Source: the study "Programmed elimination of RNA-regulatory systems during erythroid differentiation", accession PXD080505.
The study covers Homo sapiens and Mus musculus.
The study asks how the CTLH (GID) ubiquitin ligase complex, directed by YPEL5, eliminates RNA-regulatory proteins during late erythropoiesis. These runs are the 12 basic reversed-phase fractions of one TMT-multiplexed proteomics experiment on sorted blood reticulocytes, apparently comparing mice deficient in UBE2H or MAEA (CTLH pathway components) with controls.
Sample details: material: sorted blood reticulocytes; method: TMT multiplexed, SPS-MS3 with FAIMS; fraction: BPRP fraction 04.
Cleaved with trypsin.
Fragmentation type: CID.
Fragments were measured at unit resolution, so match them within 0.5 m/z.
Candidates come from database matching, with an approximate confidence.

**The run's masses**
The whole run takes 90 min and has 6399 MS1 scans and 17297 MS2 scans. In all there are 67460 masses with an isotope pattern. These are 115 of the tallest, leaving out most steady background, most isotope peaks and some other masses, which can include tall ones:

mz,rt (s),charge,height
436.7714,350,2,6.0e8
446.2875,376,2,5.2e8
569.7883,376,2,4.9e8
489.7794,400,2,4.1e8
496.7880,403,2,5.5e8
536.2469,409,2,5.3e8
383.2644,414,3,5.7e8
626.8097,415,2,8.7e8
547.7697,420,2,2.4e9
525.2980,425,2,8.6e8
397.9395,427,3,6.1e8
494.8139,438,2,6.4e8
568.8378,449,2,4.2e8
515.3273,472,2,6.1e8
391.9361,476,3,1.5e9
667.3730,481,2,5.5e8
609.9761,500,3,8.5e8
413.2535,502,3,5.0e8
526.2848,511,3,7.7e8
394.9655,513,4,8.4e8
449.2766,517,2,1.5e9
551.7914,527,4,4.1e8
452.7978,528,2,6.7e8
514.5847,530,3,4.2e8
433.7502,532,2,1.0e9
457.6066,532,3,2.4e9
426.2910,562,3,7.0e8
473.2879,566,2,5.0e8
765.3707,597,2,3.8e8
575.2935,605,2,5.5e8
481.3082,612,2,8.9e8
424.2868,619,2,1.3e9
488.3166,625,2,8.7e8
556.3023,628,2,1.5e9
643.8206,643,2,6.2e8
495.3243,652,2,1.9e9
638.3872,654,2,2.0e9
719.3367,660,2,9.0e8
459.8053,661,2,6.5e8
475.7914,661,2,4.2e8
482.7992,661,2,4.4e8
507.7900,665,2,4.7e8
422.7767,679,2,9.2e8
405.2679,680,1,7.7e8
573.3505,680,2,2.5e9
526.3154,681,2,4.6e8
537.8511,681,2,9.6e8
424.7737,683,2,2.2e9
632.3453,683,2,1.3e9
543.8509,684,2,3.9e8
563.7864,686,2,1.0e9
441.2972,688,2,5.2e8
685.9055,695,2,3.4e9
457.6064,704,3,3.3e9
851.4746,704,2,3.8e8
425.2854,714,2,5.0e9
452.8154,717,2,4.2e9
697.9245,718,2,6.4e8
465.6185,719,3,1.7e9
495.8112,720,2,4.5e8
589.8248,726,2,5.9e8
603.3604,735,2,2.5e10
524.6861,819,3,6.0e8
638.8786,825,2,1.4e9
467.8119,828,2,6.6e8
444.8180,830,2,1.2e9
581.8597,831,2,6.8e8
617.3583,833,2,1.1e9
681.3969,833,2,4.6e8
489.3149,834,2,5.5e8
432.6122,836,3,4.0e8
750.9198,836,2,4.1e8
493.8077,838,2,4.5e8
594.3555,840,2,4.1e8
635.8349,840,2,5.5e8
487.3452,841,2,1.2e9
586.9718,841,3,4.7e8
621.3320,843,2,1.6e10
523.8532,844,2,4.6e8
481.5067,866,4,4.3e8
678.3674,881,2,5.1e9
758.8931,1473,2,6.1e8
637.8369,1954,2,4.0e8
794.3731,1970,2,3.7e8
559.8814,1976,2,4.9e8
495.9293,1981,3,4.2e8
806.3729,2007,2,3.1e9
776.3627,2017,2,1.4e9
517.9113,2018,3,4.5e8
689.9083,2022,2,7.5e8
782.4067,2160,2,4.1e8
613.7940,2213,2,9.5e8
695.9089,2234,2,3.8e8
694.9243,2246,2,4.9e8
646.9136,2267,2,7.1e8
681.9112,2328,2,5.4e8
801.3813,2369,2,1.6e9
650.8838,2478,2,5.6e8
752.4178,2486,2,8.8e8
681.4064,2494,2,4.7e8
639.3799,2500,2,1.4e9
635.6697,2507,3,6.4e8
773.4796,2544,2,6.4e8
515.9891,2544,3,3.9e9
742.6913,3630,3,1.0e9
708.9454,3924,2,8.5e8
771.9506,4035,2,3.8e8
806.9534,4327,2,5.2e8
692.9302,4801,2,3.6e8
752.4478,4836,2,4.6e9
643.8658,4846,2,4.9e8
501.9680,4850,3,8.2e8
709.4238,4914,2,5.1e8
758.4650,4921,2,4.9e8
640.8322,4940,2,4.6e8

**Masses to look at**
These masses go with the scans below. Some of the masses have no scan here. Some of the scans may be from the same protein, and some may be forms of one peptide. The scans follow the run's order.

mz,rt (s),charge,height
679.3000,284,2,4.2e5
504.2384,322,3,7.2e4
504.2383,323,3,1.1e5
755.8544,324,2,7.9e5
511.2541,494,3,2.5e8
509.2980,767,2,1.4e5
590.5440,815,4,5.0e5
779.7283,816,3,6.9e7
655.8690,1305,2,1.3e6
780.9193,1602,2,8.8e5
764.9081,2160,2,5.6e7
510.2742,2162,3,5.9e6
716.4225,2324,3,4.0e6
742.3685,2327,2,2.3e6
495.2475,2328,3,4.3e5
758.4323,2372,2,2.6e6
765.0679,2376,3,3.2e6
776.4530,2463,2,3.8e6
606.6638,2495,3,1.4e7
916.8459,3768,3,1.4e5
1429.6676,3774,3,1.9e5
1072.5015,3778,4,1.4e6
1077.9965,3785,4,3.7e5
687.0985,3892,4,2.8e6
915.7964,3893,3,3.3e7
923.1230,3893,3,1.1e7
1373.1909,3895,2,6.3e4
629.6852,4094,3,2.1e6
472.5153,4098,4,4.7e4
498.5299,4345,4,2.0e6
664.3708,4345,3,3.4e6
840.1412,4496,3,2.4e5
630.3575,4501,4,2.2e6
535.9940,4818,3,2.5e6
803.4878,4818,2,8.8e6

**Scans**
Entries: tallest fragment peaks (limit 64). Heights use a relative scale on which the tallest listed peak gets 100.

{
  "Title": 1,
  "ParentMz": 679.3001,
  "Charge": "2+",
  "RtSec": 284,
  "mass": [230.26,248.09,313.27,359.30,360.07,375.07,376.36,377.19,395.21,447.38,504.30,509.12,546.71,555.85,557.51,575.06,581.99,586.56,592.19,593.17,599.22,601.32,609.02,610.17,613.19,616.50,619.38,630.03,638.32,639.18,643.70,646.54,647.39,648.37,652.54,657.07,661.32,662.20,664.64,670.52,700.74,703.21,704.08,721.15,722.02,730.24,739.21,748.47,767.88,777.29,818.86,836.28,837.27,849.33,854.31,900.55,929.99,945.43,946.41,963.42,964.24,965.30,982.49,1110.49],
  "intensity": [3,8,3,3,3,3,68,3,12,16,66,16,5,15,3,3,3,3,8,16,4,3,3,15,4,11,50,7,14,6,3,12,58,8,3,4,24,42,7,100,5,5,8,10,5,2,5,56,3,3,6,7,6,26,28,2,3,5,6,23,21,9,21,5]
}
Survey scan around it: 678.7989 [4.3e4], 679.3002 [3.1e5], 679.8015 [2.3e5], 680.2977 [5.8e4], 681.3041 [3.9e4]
Suggested sequence: C[+57.0215]SM[+15.9949]NTEDGAK[+229.1629] (99%)
Source protein: (E3-independent) E2 ubiquitin-conjugating enzyme UBE2O (Ube2o, Q6ZPJ3)
Fragment matches:
- 230.26: b2-H2O
- 248.09: b2
- 359.30: y1-NH3
- 376.36: y1
- 395.21: b3
- 447.38: y2
- 504.30: y3
- 509.12: b4
- 555.85: y8²⁺
- 592.19: b5-H2O
- 593.17: b5-NH3
- 601.32: y4-H2O
- 610.17: b5
- 619.38: y4
- 670.52: prec-H2O²⁺
- 721.15: b6-H2O
- 722.02: b6-H2O+i
- 739.21: b6
- 748.47: y5
- 836.28: b7-H2O
- 849.33: y6
- 854.31: b7
- 945.43: y7-H2O
- 946.41: y7-NH3
- 963.42: y7
- 982.49: b9
- 1110.49: y8

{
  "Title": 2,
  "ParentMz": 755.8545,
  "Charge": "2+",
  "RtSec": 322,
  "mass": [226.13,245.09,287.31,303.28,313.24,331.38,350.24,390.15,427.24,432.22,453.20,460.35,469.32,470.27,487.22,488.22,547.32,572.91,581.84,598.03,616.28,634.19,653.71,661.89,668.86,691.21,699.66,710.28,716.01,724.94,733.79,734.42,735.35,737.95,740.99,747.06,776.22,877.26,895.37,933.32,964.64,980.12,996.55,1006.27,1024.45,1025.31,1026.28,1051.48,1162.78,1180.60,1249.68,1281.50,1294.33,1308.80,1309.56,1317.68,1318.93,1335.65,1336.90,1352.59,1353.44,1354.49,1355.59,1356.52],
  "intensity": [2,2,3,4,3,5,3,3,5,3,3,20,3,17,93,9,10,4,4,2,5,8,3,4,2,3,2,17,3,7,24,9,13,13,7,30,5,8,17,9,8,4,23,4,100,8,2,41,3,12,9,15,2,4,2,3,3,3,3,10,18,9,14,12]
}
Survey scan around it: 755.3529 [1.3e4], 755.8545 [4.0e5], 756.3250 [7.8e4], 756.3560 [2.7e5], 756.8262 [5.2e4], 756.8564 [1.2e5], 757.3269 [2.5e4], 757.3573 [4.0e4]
Suggested sequence: [+229.1629]-TESSTC[+57.0215]EPQSR (99%)
Source protein: Protein FAM114A2 (Fam114a2, Q8VE88)
Fragment matches:
- 245.09: y2-NH3
- 303.28: a1
- 331.38: b1
- 390.15: y3
- 432.22: a2
- 460.35: b2
- 469.32: y4-H2O
- 470.27: y4-NH3
- 487.22: y4
- 488.22: y4+i
- 547.32: b3
- 634.19: b4
- 735.35: b5
- 747.06: prec-H2O²⁺
- 776.22: y6
- 877.26: y7
- 895.37: b6
- 996.55: a7
- 1024.45: b7
- 1025.31: b7+i
- 1051.48: y9
- 1180.60: y10
- 1249.68: b9

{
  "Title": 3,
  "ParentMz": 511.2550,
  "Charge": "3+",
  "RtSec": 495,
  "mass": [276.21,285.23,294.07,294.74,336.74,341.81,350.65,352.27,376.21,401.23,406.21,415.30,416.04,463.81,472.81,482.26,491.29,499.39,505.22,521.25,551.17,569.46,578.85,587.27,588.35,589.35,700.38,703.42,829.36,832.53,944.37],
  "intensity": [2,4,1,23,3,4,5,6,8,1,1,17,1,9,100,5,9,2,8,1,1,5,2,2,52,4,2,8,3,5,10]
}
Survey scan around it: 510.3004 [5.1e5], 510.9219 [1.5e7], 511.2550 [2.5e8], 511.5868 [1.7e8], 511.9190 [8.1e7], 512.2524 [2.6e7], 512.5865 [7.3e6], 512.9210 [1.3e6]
Suggested sequence: [+229.1629]-DHSMEDPDK[+229.1629] (99%)
Source protein: (E3-independent) E2 ubiquitin-conjugating enzyme UBE2O (Ube2o, Q6ZPJ3)
Fragment matches:
- 285.23: b3²⁺
- 294.74: y3²⁺
- 341.81: b4-H2O²⁺
- 350.65: b4²⁺
- 352.27: y4²⁺
- 376.21: y1
- 415.30: b5²⁺
- 463.81: b6-H2O²⁺
- 472.81: b6²⁺
- 491.29: y2
- 505.22: prec-H2O³⁺
- 588.35: y3
- 589.35: y3+i
- 700.38: b4
- 703.42: y4
- 829.36: b5
- 832.53: y5
- 944.37: b6

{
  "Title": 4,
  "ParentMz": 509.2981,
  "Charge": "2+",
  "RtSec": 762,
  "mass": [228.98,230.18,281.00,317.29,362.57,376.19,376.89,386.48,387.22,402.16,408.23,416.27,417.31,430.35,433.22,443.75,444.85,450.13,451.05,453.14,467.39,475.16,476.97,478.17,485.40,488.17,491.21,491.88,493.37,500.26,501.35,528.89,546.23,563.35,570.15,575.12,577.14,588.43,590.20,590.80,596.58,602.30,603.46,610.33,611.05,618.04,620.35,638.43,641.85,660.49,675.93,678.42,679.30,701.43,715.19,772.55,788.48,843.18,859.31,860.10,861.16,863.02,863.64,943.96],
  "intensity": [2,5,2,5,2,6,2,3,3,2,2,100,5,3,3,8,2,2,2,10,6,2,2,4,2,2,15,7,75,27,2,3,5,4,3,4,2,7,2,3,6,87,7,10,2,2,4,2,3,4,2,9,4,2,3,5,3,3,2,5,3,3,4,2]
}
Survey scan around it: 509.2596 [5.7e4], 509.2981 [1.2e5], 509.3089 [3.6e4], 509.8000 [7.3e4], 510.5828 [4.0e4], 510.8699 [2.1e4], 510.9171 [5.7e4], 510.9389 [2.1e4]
Suggested sequence: [+229.1629]-SIGDLGAR (95%)
Source protein: Methylthioribose-1-phosphate isomerase (Mri1, Q9CQT1)
Fragment matches:
- 317.29: b1
- 416.27: y4
- 417.31: y4+i
- 430.35: b2
- 500.26: prec-H2O²⁺
- 588.43: y6
- 602.30: b4
- 603.46: b4+i
- 701.43: y7
- 772.55: b6

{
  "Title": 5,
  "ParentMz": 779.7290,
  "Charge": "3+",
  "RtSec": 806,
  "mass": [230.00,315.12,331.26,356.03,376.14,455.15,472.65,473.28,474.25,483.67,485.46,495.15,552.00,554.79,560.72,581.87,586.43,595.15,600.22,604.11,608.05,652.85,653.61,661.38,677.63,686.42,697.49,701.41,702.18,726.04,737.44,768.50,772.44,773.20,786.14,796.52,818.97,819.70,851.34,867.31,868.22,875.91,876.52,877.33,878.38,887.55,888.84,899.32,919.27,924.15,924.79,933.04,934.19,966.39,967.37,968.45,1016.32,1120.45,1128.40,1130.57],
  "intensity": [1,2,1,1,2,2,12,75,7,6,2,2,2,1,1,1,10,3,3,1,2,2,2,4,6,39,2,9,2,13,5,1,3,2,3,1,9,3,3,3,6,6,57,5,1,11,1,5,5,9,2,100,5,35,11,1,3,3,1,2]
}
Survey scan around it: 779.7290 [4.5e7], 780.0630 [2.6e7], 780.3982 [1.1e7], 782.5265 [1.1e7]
Suggested sequence: [+229.1629]-QHLENDPGSNEDADIPK[+229.1629] (99%)
Source protein: Thioredoxin-like protein 1 (Txnl1, Q8CDN6)
Fragment matches:
- 473.28: y2
- 474.25: y2+i
- 483.67: b6²⁺
- 586.43: y3
- 661.38: b10²⁺
- 686.42: y11²⁺
- 701.41: y4
- 726.04: b11²⁺
- 737.44: b4
- 772.44: y5
- 818.97: b13²⁺
- 851.34: b5
- 876.52: b14²⁺
- 887.55: y6
- 924.15: b15-H2O²⁺
- 933.04: b15²⁺
- 966.39: b6
- 967.37: b6+i
- 1120.45: b8
- 1130.57: y8

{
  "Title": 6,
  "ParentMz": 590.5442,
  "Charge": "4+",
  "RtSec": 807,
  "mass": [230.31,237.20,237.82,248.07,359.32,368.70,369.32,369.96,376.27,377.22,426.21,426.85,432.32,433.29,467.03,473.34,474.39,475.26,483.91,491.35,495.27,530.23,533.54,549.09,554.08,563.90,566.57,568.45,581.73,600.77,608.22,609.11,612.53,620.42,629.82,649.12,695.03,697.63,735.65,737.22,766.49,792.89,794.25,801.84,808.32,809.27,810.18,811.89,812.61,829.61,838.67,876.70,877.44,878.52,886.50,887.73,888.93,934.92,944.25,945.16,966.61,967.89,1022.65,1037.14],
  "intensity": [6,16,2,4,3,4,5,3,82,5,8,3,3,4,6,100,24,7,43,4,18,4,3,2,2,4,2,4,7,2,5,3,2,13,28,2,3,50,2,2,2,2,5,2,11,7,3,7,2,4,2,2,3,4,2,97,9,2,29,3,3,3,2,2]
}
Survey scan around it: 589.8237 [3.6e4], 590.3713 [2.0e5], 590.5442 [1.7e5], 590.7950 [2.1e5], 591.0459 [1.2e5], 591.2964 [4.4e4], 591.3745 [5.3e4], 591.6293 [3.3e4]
Relative to scan 5, the neutral mass is about 21.98 Da heavier. The peaks in common include scan 5's b6, b6²⁺ and y2. Moved by the same mass, divided by the ion's charge: that scan's b14²⁺ to 887.73, b15²⁺ to 944.25, y11²⁺ to 697.63.
Suggested sequence: [+229.1629]-QHLENDPGSNEDADIPK[+229.1629] plus a sodium ion in place of a proton (+21.982 Da), site not determined (90%)
Source protein: Thioredoxin-like protein 1 (Txnl1, Q8CDN6)
Fragment matches:
- 237.20: y2²⁺
- 376.27: y1
- 377.22: y1+i
- 426.21: b5²⁺
- 473.34: y2
- 474.39: y2+i
- 483.91: b6²⁺
- 495.27: b2
- 620.42: y9²⁺
- 697.63: y11²⁺
- 811.89: y13²⁺
- 887.73: b14²⁺
- 944.25: b15²⁺
- 966.61: b6

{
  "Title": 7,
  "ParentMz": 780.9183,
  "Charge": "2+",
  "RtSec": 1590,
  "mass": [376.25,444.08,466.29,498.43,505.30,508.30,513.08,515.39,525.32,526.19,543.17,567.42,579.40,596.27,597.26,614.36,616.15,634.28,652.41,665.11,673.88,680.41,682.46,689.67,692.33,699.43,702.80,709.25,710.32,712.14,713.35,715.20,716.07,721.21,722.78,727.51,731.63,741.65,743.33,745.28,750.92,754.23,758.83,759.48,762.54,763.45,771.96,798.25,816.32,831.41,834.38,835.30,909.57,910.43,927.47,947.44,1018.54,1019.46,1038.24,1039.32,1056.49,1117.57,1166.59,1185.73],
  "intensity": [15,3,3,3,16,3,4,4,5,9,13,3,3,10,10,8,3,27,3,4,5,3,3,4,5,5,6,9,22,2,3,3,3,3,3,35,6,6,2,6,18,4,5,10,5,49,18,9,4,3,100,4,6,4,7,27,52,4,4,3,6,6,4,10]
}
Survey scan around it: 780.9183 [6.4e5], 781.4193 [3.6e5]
Suggested sequence: TLDNVAIAEEEK[+229.1629] (99%)
Source protein: (E3-independent) E2 ubiquitin-conjugating enzyme UBE2O (Ube2o, Q6ZPJ3)
Fragment matches:
- 376.25: y1
- 444.08: b4
- 505.30: y2
- 515.39: a5
- 525.32: b5-H2O
- 526.19: b5-NH3
- 543.17: b5
- 596.27: b6-H2O
- 597.26: b6-NH3
- 614.36: b6
- 634.28: y3
- 709.25: b7-H2O
- 710.32: b7-NH3
- 727.51: b7
- 745.28: y4-H2O
- 763.45: y4
- 771.96: prec-H2O²⁺
- 798.25: b8
- 816.32: y5-H2O
- 834.38: y5
- 835.30: y5+i
- 909.57: b9-H2O
- 927.47: b9
- 947.44: y6
- 1018.54: y7
- 1019.46: y7+i
- 1056.49: b10
- 1117.57: y8
- 1185.73: b11

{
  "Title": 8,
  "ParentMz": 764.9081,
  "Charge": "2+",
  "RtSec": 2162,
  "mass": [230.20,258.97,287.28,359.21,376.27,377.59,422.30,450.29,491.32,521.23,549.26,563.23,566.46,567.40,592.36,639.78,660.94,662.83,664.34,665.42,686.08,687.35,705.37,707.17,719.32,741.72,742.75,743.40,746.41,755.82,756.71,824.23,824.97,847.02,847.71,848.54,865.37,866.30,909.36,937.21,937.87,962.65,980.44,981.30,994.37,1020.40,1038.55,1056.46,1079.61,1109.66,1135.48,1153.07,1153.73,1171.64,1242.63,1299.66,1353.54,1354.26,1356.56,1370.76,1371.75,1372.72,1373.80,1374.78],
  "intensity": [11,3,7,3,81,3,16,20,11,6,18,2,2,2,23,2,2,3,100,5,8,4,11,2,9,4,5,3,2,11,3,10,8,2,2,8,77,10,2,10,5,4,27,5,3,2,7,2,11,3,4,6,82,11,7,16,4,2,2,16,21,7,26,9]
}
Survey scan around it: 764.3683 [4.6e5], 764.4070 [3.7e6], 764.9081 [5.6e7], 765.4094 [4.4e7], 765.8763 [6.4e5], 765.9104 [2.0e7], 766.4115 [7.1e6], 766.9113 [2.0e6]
Suggested sequence: [+229.1629]-GYVDC[+57.0215]LTDK[+229.1629] (99%)
Source protein: Interferon-related developmental regulator 2 (Ifrd2, Q9D8U0)
Fragment matches:
- 287.28: b1
- 359.21: y1-NH3
- 376.27: y1
- 422.30: a2
- 450.29: b2
- 491.32: y2
- 521.23: a3
- 549.26: b3
- 592.36: y3
- 664.34: b4
- 665.42: b4+i
- 687.35: y4-H2O
- 705.37: y4
- 755.82: prec-H2O²⁺
- 824.23: b5
- 848.54: y5-NH3
- 865.37: y5
- 866.30: y5+i
- 937.21: b6
- 980.44: y6
- 981.30: y6+i
- 1020.40: b7-H2O
- 1038.55: b7
- 1079.61: y7
- 1135.48: b8-H2O
- 1153.73: b8
- 1242.63: y8

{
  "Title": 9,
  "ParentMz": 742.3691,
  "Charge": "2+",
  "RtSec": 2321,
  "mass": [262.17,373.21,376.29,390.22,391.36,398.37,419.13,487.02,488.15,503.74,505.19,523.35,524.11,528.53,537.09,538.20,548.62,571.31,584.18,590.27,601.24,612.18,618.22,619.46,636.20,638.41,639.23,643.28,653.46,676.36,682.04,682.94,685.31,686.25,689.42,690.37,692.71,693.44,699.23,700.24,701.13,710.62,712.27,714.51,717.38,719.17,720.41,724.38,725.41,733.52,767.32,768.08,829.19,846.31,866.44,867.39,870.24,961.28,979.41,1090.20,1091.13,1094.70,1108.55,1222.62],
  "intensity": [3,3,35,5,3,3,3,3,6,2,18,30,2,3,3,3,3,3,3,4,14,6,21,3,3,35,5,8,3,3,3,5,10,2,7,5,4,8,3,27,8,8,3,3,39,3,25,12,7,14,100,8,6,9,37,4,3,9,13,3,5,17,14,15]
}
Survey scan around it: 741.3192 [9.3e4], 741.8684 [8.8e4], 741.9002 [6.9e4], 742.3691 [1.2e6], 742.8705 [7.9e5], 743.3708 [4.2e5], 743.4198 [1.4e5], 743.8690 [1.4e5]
Suggested sequence: NM[+15.9949]QDLVEDFK[+229.1629] (99%)
Source protein: Keratin, type II cytoskeletal 5 (KRT5, P13647, Homo sapiens) (or a close relative), a common contaminant
Fragment matches:
- 262.17: b2
- 373.21: b3-NH3
- 376.29: y1
- 390.22: b3
- 488.15: b4-NH3
- 505.19: b4
- 523.35: y2
- 590.27: a5
- 601.24: b5-NH3
- 618.22: b5
- 638.41: y3
- 639.23: y3+i
- 685.31: y9²⁺
- 699.23: b6-H2O
- 700.24: b6-NH3
- 701.13: b6-NH3+i
- 717.38: b6
- 733.52: prec-H2O²⁺
- 767.32: y4
- 846.31: b7
- 866.44: y5
- 867.39: y5+i
- 961.28: b8
- 979.41: y6
- 1094.70: y7
- 1108.55: b9
- 1222.62: y8

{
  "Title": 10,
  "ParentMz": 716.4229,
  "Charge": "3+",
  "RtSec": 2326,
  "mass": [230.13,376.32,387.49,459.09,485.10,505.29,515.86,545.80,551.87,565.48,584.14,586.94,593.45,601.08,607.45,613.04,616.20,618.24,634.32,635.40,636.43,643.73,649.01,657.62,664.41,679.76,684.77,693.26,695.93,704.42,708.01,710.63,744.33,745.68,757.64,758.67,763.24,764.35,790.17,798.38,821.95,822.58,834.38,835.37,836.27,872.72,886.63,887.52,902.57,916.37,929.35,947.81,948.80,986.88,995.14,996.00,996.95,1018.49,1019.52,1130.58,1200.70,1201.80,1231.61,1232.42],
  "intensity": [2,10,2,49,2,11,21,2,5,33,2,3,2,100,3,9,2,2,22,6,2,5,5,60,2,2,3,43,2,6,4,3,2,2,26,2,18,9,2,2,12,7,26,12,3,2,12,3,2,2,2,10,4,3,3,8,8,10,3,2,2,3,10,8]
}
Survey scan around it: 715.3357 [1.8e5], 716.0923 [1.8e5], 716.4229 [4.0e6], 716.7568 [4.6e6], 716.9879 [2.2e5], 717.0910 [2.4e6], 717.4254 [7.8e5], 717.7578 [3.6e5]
Against scan 7, the neutral mass is about 586.42 Da heavier. Shared peaks include that scan's y1, y2, y3, y4, y5 and y7. Moved by the same mass: that scan's b6 to 1200.70 (b7 here).
Suggested sequence: [+229.1629]-K[+229.1629]TLDNVAIAEEEK[+229.1629] (99%)
Source protein: (E3-independent) E2 ubiquitin-conjugating enzyme UBE2O (Ube2o, Q6ZPJ3)
Fragment matches:
- 376.32: y1
- 459.09: b4²⁺
- 505.29: y2
- 515.86: b5²⁺
- 565.48: b6²⁺
- 601.08: b7²⁺
- 607.45: y9-H2O²⁺
- 634.32: y3
- 635.40: y3+i
- 657.62: b8²⁺
- 693.26: b9²⁺
- 757.64: b10²⁺
- 763.24: y4
- 764.35: y4+i
- 821.95: b11²⁺
- 834.38: y5
- 835.37: y5+i
- 886.63: b12²⁺
- 1018.49: y7
- 1019.52: y7+i
- 1200.70: b7
- 1231.61: y9
- 1232.42: y9+i

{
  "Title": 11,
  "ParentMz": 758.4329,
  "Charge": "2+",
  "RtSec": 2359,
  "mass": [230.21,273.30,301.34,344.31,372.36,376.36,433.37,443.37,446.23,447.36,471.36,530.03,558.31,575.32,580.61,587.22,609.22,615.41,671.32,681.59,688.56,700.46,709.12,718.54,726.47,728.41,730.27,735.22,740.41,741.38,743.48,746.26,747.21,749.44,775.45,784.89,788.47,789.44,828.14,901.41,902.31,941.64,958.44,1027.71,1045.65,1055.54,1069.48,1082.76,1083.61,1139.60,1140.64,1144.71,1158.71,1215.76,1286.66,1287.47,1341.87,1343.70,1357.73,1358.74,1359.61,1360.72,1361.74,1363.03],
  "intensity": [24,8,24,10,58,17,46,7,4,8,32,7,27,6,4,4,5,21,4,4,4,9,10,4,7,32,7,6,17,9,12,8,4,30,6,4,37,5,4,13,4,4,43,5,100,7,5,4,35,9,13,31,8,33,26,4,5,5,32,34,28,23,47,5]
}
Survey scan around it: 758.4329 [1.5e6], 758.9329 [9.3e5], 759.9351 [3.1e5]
Suggested sequence: [+229.1629]-FGSGYSLQAK[+229.1629] (90%)
Source protein: Phospholipid-transporting ATPase ABCA3 (Abca3, Q8R420)
Fragment matches:
- 376.36: y1
- 447.36: y2
- 558.31: y3-NH3
- 575.32: y3
- 671.32: y4-NH3
- 688.56: y4
- 749.44: prec-H2O²⁺
- 775.45: y5
- 941.64: b7
- 1069.48: b8
- 1082.76: y8
- 1139.60: y9
- 1140.64: b9

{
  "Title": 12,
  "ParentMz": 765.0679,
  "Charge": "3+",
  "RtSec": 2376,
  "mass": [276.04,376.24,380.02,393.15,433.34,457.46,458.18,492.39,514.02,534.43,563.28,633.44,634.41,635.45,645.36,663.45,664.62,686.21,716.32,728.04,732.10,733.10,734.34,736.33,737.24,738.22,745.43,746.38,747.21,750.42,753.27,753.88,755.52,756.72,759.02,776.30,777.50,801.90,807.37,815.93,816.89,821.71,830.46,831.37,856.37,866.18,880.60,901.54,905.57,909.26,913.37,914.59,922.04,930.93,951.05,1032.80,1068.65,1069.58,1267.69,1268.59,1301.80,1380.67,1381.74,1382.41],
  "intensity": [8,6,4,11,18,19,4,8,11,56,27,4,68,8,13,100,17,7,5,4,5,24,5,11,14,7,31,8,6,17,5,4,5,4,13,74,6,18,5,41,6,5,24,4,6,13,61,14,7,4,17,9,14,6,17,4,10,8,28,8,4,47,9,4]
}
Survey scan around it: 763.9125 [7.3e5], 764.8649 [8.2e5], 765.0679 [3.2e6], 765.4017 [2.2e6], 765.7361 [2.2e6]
Suggested sequence: [+229.1629]-YVAAPSSSC[+57.0215]DLHLETGK[+229.1629] (99%)
Source protein: Methylthioribose-1-phosphate isomerase (Mri1, Q9CQT1)
Fragment matches:
- 376.24: y1
- 393.15: b1
- 433.34: y2
- 457.46: y6²⁺
- 492.39: b2
- 514.02: y7²⁺
- 534.43: y3
- 563.28: b3
- 634.41: b4 or b10²⁺
- 645.36: y4-H2O
- 663.45: y4
- 664.62: y4+i
- 750.42: b12-H2O²⁺
- 776.30: y5
- 777.50: y5+i
- 815.93: b13²⁺
- 830.46: y13²⁺
- 866.18: y14²⁺
- 880.60: b14²⁺
- 901.54: y15²⁺
- 905.57: b7
- 913.37: y6
- 922.04: b15-H2O²⁺
- 930.93: b15²⁺
- 951.05: y16²⁺
- 1267.69: b10
- 1268.59: b10+i
- 1301.80: y9
- 1380.67: b11
- 1381.74: b11+i

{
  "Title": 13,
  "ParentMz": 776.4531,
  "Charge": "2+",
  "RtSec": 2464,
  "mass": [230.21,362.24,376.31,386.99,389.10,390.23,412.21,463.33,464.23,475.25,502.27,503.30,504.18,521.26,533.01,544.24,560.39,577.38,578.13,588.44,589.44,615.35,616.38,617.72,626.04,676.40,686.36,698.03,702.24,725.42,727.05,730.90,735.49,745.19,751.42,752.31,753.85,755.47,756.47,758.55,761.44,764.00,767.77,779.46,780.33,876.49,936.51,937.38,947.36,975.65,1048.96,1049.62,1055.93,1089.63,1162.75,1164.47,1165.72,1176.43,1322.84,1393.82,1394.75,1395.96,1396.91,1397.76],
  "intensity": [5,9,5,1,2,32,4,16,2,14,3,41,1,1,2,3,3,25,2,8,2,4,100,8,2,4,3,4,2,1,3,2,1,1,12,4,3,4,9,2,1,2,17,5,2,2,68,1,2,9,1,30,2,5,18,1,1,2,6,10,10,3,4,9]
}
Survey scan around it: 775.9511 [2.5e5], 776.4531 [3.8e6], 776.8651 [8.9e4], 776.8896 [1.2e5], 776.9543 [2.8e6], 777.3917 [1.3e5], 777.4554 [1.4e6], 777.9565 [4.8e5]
Suggested sequence: [+229.1629]-C[+57.0215]IIYPVNSK[+229.1629] (99%)
Source protein: (E3-independent) E2 ubiquitin-conjugating enzyme UBE2O (Ube2o, Q6ZPJ3)
Fragment matches:
- 362.24: a1
- 376.31: y1
- 390.23: b1
- 463.33: y2
- 464.23: y2+i
- 475.25: a2
- 503.30: b2
- 504.18: b2+i
- 560.39: y3-NH3
- 577.38: y3
- 588.44: a3
- 616.38: b3
- 676.40: y4
- 751.42: a4
- 755.47: y5-H2O
- 756.47: y5-NH3
- 761.44: b4-H2O
- 767.77: prec-H2O²⁺
- 779.46: b4
- 780.33: b4+i
- 876.49: b5
- 936.51: y6
- 937.38: y6+i
- 975.65: b6
- 1049.62: y7
- 1089.63: b7
- 1162.75: y8

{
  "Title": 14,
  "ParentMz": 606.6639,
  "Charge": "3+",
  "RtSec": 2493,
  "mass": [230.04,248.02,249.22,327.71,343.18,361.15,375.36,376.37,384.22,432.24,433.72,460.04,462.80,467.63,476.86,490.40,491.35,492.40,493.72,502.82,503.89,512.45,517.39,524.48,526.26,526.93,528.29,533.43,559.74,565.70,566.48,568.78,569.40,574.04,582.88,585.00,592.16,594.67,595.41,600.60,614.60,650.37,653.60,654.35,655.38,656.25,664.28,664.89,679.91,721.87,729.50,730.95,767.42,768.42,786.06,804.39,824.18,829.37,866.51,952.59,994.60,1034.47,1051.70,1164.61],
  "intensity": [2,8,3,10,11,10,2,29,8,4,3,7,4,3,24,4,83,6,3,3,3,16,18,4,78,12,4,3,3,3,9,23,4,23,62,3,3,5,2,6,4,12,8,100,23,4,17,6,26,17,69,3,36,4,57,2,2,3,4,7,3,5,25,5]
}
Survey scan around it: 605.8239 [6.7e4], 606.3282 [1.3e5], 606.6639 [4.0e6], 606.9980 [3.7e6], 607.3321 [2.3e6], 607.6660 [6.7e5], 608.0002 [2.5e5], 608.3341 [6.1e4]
Suggested sequence: C[+57.0215]SIVNIHGAVLYDK[+229.1629] (99%)
Source protein: Interferon-stimulated gene 20 kDa protein (Isg20, Q9JL16)
Fragment matches:
- 230.04: b2-H2O
- 248.02: b2
- 327.71: y3²⁺
- 343.18: b3-H2O
- 361.15: b3
- 376.37: y1
- 384.22: y4²⁺
- 433.72: y5²⁺
- 476.86: b9²⁺
- 491.35: y2
- 492.40: y2+i
- 517.39: b10-H2O²⁺
- 526.26: b10²⁺
- 566.48: y8²⁺
- 574.04: b11-H2O²⁺
- 582.88: b11²⁺
- 654.35: y3
- 655.38: y3+i
- 664.28: b12²⁺
- 679.91: y10²⁺
- 721.87: b13²⁺
- 729.50: y11²⁺
- 767.42: y4
- 768.42: y4+i
- 786.06: y12²⁺
- 829.37: y13²⁺
- 866.51: y5
- 952.59: b9
- 994.60: y7
- 1034.47: b10-NH3
- 1164.61: b11

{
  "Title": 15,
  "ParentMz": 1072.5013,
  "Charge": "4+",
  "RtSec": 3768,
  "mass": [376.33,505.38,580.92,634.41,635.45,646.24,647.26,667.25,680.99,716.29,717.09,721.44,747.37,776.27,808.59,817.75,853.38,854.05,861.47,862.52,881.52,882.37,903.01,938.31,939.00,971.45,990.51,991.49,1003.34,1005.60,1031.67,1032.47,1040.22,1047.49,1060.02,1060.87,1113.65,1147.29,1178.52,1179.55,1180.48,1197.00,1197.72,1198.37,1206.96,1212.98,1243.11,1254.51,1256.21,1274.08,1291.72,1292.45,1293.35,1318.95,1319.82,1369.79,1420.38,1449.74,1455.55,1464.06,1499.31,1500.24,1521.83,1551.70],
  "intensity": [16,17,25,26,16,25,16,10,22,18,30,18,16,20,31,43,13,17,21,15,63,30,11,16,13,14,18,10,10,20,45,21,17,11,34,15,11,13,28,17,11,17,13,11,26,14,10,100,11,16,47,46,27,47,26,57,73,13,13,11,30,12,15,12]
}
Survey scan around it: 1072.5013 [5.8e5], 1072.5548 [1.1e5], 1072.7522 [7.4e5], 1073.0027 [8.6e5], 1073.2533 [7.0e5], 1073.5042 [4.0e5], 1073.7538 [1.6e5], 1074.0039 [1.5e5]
Suggested sequence: [+229.1629]-STTSDC[+57.0215]PSLLSATTEDC[+57.0215]LGGEAVDEQSQQENLEEK[+229.1629] (99%)
Source protein: Interferon-related developmental regulator 2 (Ifrd2, Q9D8U0)
Fragment matches:
- 376.33: y1
- 505.38: y2
- 634.41: y3
- 721.44: b5
- 747.37: y4
- 853.38: y12²⁺ or a6
- 861.47: y5
- 862.52: y5+i
- 881.52: b6
- 882.37: b6+i
- 903.01: y13²⁺
- 990.51: y6
- 991.49: y6+i
- 1031.67: y16²⁺
- 1047.49: b8-H2O
- 1060.02: y17²⁺
- 1113.65: b19²⁺
- 1178.52: b9
- 1179.55: b9+i
- 1197.00: y19²⁺
- 1197.72: b21-H2O²⁺
- 1206.96: b21²⁺
- 1254.51: y20²⁺
- 1291.72: b10 or b23²⁺
- 1318.95: y21²⁺
- 1449.74: b12
- 1455.55: y24²⁺

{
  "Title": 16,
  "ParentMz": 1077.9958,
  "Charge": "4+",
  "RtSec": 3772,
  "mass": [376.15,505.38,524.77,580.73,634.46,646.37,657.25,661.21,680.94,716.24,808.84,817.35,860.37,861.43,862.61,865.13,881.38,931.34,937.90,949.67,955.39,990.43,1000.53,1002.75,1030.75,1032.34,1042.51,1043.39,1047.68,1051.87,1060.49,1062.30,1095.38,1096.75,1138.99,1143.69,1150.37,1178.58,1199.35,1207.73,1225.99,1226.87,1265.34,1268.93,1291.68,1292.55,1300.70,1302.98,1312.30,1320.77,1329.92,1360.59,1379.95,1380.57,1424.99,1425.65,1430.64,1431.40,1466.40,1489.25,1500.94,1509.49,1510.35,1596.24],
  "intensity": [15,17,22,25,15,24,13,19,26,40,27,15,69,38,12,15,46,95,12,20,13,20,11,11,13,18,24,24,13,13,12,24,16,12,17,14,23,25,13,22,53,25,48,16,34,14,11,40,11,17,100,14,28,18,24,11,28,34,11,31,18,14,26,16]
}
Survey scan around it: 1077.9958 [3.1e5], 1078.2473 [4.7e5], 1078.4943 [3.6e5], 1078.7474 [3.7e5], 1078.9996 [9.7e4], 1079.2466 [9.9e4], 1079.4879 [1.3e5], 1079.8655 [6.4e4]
Suggested sequence: [+229.1629]-STTSDC[+57.0215]PSLLSATTEDC[+57.0215]LGGEAVDEQSQQENLEEK[+229.1629] plus a sodium ion in place of a proton (+21.982 Da), site not determined (40%); or another sequence or form (60%)
Source protein: Interferon-related developmental regulator 2 (Ifrd2, Q9D8U0), if the peptide is right
Fragment matches:
- 376.15: y1
- 505.38: y2
- 634.46: y3
- 881.38: b6
- 949.67: y14²⁺
- 990.43: y6
- 1042.51: y16²⁺
- 1178.58: b9
- 1207.73: y19²⁺
- 1265.34: y20²⁺
- 1291.68: b10 or b23²⁺
- 1320.77: y21-H2O²⁺
- 1329.92: y21²⁺
- 1360.59: b11-H2O or b24²⁺
- 1380.57: y22²⁺
- 1424.99: b25²⁺
- 1430.64: y23²⁺
- 1466.40: y24²⁺
- 1596.24: b28²⁺

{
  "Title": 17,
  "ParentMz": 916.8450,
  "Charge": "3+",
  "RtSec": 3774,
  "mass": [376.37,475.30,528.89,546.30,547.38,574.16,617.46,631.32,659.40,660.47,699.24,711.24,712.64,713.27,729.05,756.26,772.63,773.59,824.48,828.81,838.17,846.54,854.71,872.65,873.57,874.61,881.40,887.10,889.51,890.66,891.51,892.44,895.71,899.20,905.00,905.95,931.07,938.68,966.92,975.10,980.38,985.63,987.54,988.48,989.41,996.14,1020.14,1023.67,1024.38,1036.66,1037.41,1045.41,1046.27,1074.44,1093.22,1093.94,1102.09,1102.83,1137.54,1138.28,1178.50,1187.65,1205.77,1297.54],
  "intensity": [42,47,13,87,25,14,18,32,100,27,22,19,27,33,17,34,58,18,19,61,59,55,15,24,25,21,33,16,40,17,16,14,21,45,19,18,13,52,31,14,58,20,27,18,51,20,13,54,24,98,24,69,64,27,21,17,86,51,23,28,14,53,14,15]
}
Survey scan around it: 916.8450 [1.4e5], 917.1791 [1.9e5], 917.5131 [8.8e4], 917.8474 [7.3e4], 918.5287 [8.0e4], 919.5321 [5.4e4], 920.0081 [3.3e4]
Suggested sequence: [+229.1629]-K[+229.1629]GTEIC[+57.0215]NYSYSNTILAVK[+229.1629] (99%)
Source protein: WD repeat domain phosphoinositide-interacting protein 2 (Wipi2, Q80W47)
Fragment matches:
- 376.37: y1
- 475.30: y2
- 546.30: y3
- 547.38: y3+i
- 631.32: b7²⁺
- 659.40: y4
- 660.47: y4+i
- 756.26: b9²⁺
- 772.63: y5
- 773.59: y5+i
- 838.17: b10²⁺
- 872.65: b11-H2O²⁺ or y13-H2O²⁺
- 873.57: y6
- 881.40: y13²⁺ or b11²⁺
- 938.68: b12²⁺
- 987.54: b5 or y7
- 989.41: b13²⁺
- 1036.66: b14-H2O²⁺
- 1045.41: b14²⁺
- 1093.22: b15-H2O²⁺
- 1102.09: b15²⁺
- 1137.54: b16²⁺

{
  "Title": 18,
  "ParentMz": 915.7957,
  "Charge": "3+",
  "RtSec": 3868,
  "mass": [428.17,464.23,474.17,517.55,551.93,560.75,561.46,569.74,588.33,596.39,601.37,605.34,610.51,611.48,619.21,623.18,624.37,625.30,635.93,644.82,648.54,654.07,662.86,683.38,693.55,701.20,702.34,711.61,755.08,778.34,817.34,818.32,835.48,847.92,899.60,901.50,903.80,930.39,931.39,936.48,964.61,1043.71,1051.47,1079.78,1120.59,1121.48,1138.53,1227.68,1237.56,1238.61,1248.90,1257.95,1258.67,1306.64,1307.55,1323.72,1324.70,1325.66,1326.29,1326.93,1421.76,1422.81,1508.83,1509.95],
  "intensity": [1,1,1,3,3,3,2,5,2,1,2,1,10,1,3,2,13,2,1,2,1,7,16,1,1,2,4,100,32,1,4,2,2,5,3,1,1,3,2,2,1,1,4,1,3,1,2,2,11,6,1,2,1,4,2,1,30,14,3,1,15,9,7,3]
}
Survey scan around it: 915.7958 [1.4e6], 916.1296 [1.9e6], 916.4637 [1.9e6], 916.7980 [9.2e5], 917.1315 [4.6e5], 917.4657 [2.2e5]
Suggested sequence: [+229.1629]-SFC[+57.0215]PGGTDSVSPPPSIITQENLGR (99%)
Source protein: (E3-independent) E2 ubiquitin-conjugating enzyme UBE2O (Ube2o, Q6ZPJ3)
Fragment matches:
- 569.74: b9²⁺
- 610.51: b10-H2O²⁺
- 624.37: b3
- 625.30: b3+i
- 662.86: y12²⁺
- 711.61: y13²⁺ or b12²⁺
- 755.08: y14²⁺
- 847.92: y16²⁺
- 899.60: b16-H2O²⁺
- 930.39: y8
- 1051.47: b8
- 1120.59: b9-H2O
- 1121.48: b9-H2O+i
- 1237.56: b10
- 1238.61: b10+i
- 1324.70: y12
- 1325.66: y12+i
- 1421.76: y13
- 1422.81: y13+i
- 1508.83: y14
- 1509.95: y14+i

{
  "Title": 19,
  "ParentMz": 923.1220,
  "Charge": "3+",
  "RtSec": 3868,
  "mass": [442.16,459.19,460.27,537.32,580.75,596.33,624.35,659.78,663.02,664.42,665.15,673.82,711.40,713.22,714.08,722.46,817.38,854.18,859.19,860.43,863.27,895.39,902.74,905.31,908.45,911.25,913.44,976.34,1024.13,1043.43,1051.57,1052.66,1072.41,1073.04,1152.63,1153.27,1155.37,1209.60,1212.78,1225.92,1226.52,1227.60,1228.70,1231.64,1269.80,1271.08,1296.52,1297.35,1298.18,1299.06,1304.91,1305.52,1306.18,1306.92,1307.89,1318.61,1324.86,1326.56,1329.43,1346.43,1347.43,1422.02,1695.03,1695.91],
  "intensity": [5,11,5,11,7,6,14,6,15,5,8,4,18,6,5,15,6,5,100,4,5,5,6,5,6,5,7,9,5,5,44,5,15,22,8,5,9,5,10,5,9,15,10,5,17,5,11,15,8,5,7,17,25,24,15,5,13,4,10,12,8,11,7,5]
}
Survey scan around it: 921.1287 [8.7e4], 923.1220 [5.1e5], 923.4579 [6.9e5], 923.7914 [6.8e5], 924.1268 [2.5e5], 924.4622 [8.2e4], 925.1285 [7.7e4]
Suggested sequence: [+229.1629]-SFC[+57.0215]PGGTDSVSPPPSIITQENLGR + a sodium ion in place of a proton (+21.982 Da) (site open) (40%); or another sequence or form (60%)
Source protein: (E3-independent) E2 ubiquitin-conjugating enzyme UBE2O (Ube2o, Q6ZPJ3), if the peptide is right
Fragment matches:
- 442.16: y4-NH3
- 459.19: y4
- 537.32: b8²⁺
- 596.33: a3
- 624.35: b3
- 663.02: y12²⁺
- 711.40: y13²⁺
- 713.22: b12-H2O²⁺
- 722.46: b12²⁺
- 913.44: y8-NH3
- 976.34: b17²⁺
- 1024.13: y20²⁺
- 1043.43: y9
- 1072.41: y21²⁺
- 1152.63: y22²⁺
- 1155.37: b20²⁺
- 1209.60: y11-H2O
- 1226.52: y23²⁺
- 1227.60: y11
- 1228.70: y11+i
- 1297.35: b23²⁺
- 1324.86: y12
- 1346.43: b11
- 1347.43: b11+i
- 1695.03: y16
- 1695.91: y16+i

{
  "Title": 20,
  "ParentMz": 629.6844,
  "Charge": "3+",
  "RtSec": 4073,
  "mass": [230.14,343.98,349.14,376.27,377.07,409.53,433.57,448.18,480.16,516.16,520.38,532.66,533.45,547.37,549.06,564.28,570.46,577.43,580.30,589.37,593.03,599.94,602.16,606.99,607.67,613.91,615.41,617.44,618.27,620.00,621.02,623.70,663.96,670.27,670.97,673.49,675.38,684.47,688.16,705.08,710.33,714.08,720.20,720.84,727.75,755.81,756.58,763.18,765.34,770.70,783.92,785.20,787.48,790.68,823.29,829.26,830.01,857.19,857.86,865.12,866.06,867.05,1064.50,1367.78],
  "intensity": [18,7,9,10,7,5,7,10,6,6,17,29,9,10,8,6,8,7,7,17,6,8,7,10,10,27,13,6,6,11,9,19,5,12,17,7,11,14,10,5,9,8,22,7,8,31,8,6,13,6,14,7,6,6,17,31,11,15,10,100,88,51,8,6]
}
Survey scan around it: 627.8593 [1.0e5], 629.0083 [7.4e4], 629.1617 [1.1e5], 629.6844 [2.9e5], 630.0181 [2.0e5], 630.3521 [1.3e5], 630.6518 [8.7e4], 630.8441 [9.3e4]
Suggested sequence: [+229.1629]-FAVYLPPQAESGK[+229.1629] plus a sodium ion in place of a proton (+21.982 Da), site not determined (90%)
Source protein: S-formylglutathione hydrolase (Esd, Q9R0P3)
Fragment matches:
- 349.14: a1
- 376.27: y1
- 448.18: b2
- 520.38: y3
- 532.66: y8²⁺
- 547.37: b3
- 564.28: b8-H2O²⁺
- 580.30: y9-H2O²⁺
- 589.37: y9²⁺
- 599.94: b9-H2O²⁺
- 623.70: prec-H2O³⁺
- 670.97: y10²⁺
- 675.38: b10-H2O²⁺
- 684.47: b10²⁺
- 710.33: b4
- 720.20: y11²⁺
- 727.75: b11²⁺
- 755.81: y12²⁺
- 823.29: b5
- 1064.50: y8
- 1367.78: b10

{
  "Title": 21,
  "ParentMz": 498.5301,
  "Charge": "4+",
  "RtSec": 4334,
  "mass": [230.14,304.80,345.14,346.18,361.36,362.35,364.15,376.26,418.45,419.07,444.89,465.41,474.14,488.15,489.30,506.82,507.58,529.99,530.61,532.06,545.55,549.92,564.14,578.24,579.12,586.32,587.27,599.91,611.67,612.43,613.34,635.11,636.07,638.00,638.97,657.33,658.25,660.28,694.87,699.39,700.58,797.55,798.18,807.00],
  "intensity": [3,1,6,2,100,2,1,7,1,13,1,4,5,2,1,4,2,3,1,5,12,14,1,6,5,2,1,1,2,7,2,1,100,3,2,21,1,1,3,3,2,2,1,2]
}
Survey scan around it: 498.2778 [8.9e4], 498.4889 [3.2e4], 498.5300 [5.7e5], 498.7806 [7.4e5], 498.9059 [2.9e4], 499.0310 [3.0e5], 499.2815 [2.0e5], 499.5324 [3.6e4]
Suggested sequence: [+229.1629]-DEWLRPEDLPIK[+229.1629] + a sodium ion in place of a proton (+21.982 Da) (site open) (90%)
Source protein: Serine--tRNA ligase, cytoplasmic (Sars1, P26638)
Fragment matches:
- 345.14: b1
- 376.26: y1
- 419.07: y5²⁺
- 465.41: b5²⁺
- 474.14: b2
- 506.82: y10³⁺
- 532.06: y7²⁺
- 549.92: y11³⁺
- 578.24: b7²⁺
- 657.33: y9-H2O²⁺
- 699.39: y4

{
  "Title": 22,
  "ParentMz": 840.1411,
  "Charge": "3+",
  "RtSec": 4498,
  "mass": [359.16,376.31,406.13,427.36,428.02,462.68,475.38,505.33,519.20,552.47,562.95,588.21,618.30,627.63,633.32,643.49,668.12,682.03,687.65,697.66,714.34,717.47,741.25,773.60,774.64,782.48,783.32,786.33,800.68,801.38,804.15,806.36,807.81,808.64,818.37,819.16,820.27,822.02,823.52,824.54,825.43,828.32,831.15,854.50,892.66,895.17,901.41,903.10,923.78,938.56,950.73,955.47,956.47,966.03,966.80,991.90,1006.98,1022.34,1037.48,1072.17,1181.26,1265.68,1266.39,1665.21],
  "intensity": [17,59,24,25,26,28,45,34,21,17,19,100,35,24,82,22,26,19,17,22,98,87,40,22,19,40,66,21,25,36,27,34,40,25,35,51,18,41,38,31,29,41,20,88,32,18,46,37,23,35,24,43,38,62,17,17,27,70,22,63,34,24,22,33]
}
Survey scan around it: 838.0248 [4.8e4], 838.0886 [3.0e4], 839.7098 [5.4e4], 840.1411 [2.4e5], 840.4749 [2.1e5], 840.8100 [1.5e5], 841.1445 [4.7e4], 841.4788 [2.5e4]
Suggested sequence: [+229.1629]-EFHAPLIIDENGVHELVK[+229.1629] (99%)
Source protein: UDP-N-acetylhexosamine pyrophosphorylase (Uap1, Q91YN5)
Fragment matches:
- 359.16: b1
- 376.31: y1
- 406.13: b5²⁺
- 428.02: y5²⁺
- 462.68: b6²⁺
- 475.38: y2
- 519.20: b7²⁺
- 562.95: y8²⁺
- 627.63: y9²⁺
- 633.32: b9²⁺
- 682.03: b16³⁺
- 714.34: b4
- 717.47: y4
- 741.25: y11²⁺
- 783.32: b12²⁺
- 854.50: y5
- 892.66: b14-H2O²⁺
- 901.41: b14²⁺
- 903.10: y14²⁺
- 938.56: y15²⁺
- 966.03: b15²⁺
- 1006.98: y16²⁺
- 1022.34: b16²⁺
- 1037.48: b7
- 1072.17: b17²⁺
- 1265.68: b9

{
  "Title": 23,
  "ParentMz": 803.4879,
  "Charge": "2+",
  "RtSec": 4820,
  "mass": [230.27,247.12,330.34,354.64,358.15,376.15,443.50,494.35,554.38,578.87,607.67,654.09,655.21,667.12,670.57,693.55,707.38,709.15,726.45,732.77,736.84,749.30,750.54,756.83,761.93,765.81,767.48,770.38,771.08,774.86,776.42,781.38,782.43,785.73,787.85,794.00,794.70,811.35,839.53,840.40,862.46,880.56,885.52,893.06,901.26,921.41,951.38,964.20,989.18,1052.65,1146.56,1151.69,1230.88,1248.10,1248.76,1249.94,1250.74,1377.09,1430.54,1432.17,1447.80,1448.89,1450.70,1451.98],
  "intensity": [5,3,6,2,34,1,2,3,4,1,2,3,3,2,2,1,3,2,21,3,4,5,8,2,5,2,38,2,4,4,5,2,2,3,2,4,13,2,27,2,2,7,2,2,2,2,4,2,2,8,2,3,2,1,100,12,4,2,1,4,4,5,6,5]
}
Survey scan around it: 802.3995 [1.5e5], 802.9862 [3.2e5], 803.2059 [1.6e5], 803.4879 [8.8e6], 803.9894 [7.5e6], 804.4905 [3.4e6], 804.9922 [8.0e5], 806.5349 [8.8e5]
Suggested sequence: [+229.1629]-QPVTALPPLWVR (99%)
Source protein: Protein zwilch homolog (Zwilch, Q8R060)
Fragment matches:
- 330.34: a1
- 358.15: b1
- 554.38: b3
- 670.57: y5
- 726.45: b5
- 750.54: y6-NH3
- 767.48: y6
- 794.70: prec-H2O²⁺
- 839.53: b6
- 840.40: b6+i
- 880.56: y7
- 1052.65: y9
- 1151.69: y10
- 1248.76: y11
- 1249.94: y11+i

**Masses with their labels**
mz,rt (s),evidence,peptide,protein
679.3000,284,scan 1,C[+57.0215]SM[+15.9949]NTEDGAK[+229.1629],Ube2o
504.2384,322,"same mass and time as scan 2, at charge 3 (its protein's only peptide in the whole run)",[+229.1629]-TESSTC[+57.0215]EPQSR,Fam114a2 (rests on one peptide)
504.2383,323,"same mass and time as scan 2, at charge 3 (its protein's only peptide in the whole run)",[+229.1629]-TESSTC[+57.0215]EPQSR,Fam114a2 (rests on one peptide)
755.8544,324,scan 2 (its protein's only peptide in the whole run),[+229.1629]-TESSTC[+57.0215]EPQSR,Fam114a2 (rests on one peptide)
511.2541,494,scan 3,[+229.1629]-DHSMEDPDK[+229.1629],Ube2o
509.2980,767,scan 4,[+229.1629]-SIGDLGAR,Mri1
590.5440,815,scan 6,[+229.1629]-QHLENDPGSNEDADIPK[+229.1629] with a sodium ion in place of a proton (+21.982 Da); the site is not settled,Txnl1
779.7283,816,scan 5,[+229.1629]-QHLENDPGSNEDADIPK[+229.1629],Txnl1
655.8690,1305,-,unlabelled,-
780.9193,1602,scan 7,TLDNVAIAEEEK[+229.1629],Ube2o
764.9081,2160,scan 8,[+229.1629]-GYVDC[+57.0215]LTDK[+229.1629],Ifrd2
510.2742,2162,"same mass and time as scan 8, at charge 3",[+229.1629]-GYVDC[+57.0215]LTDK[+229.1629],Ifrd2
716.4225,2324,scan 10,[+229.1629]-K[+229.1629]TLDNVAIAEEEK[+229.1629],Ube2o
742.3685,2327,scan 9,NM[+15.9949]QDLVEDFK[+229.1629],"KRT5 of Homo sapiens (or a close relative), a contaminant"
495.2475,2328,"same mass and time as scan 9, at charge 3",NM[+15.9949]QDLVEDFK[+229.1629],"KRT5 of Homo sapiens (or a close relative), a contaminant"
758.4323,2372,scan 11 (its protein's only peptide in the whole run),[+229.1629]-FGSGYSLQAK[+229.1629],Abca3 (rests on one peptide)
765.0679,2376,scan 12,[+229.1629]-YVAAPSSSC[+57.0215]DLHLETGK[+229.1629],Mri1
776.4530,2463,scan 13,[+229.1629]-C[+57.0215]IIYPVNSK[+229.1629],Ube2o
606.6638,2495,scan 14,C[+57.0215]SIVNIHGAVLYDK[+229.1629],Isg20
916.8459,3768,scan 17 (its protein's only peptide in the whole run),[+229.1629]-K[+229.1629]GTEIC[+57.0215]NYSYSNTILAVK[+229.1629],Wipi2 (rests on one peptide)
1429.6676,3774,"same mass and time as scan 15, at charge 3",[+229.1629]-STTSDC[+57.0215]PSLLSATTEDC[+57.0215]LGGEAVDEQSQQENLEEK[+229.1629],Ifrd2
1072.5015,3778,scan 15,[+229.1629]-STTSDC[+57.0215]PSLLSATTEDC[+57.0215]LGGEAVDEQSQQENLEEK[+229.1629],Ifrd2
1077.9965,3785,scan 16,"[+229.1629]-STTSDC[+57.0215]PSLLSATTEDC[+57.0215]LGGEAVDEQSQQENLEEK[+229.1629] and a sodium ion in place of a proton (+21.982 Da), position not fixed by the fragments (only a guess)","Ifrd2, if the peptide is right"
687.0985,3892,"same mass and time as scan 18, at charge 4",[+229.1629]-SFC[+57.0215]PGGTDSVSPPPSIITQENLGR,Ube2o
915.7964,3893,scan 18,[+229.1629]-SFC[+57.0215]PGGTDSVSPPPSIITQENLGR,Ube2o
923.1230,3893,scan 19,"[+229.1629]-SFC[+57.0215]PGGTDSVSPPPSIITQENLGR and a sodium ion in place of a proton (+21.982 Da), position not fixed by the fragments (only a guess)","Ube2o, if the peptide is right"
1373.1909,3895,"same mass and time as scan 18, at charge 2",[+229.1629]-SFC[+57.0215]PGGTDSVSPPPSIITQENLGR,Ube2o
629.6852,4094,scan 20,"[+229.1629]-FAVYLPPQAESGK[+229.1629] plus a sodium ion in place of a proton (+21.982 Da), site not determined",Esd
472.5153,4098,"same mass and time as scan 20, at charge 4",[+229.1629]-FAVYLPPQAESGK[+229.1629] + a sodium ion in place of a proton (+21.982 Da) (site open),Esd
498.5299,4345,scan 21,"[+229.1629]-DEWLRPEDLPIK[+229.1629] and a sodium ion in place of a proton (+21.982 Da), position not fixed by the fragments",Sars1
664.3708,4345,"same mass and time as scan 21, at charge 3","[+229.1629]-DEWLRPEDLPIK[+229.1629], carrying a sodium ion in place of a proton (+21.982 Da) at an undetermined site",Sars1
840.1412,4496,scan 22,[+229.1629]-EFHAPLIIDENGVHELVK[+229.1629],Uap1
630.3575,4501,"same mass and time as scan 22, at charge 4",[+229.1629]-EFHAPLIIDENGVHELVK[+229.1629],Uap1
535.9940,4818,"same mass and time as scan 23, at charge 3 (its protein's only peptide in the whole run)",[+229.1629]-QPVTALPPLWVR,Zwilch (rests on one peptide)
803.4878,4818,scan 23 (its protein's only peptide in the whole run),[+229.1629]-QPVTALPPLWVR,Zwilch (rests on one peptide)

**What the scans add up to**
- Scans 1, 3, 7, 10, 13 and 18: 6 peptides of (E3-independent) E2 ubiquitin-conjugating enzyme UBE2O (Ube2o, Q6ZPJ3). These scans cover residues 177-185, 225-234, 307-330, 404-412 and 863-875 of its 1288 residues. Scan 19 may belong here too.
- Scans 4 and 12: 2 peptides of Methylthioribose-1-phosphate isomerase (Mri1, Q9CQT1). These scans cover residues 142-149 and 277-293 of its 369 residues.
- Scans 8 and 15: 2 peptides of Interferon-related developmental regulator 2 (Ifrd2, Q9D8U0). These scans cover residues 42-76 and 79-87 of its 441 residues. Scan 16 may belong here too.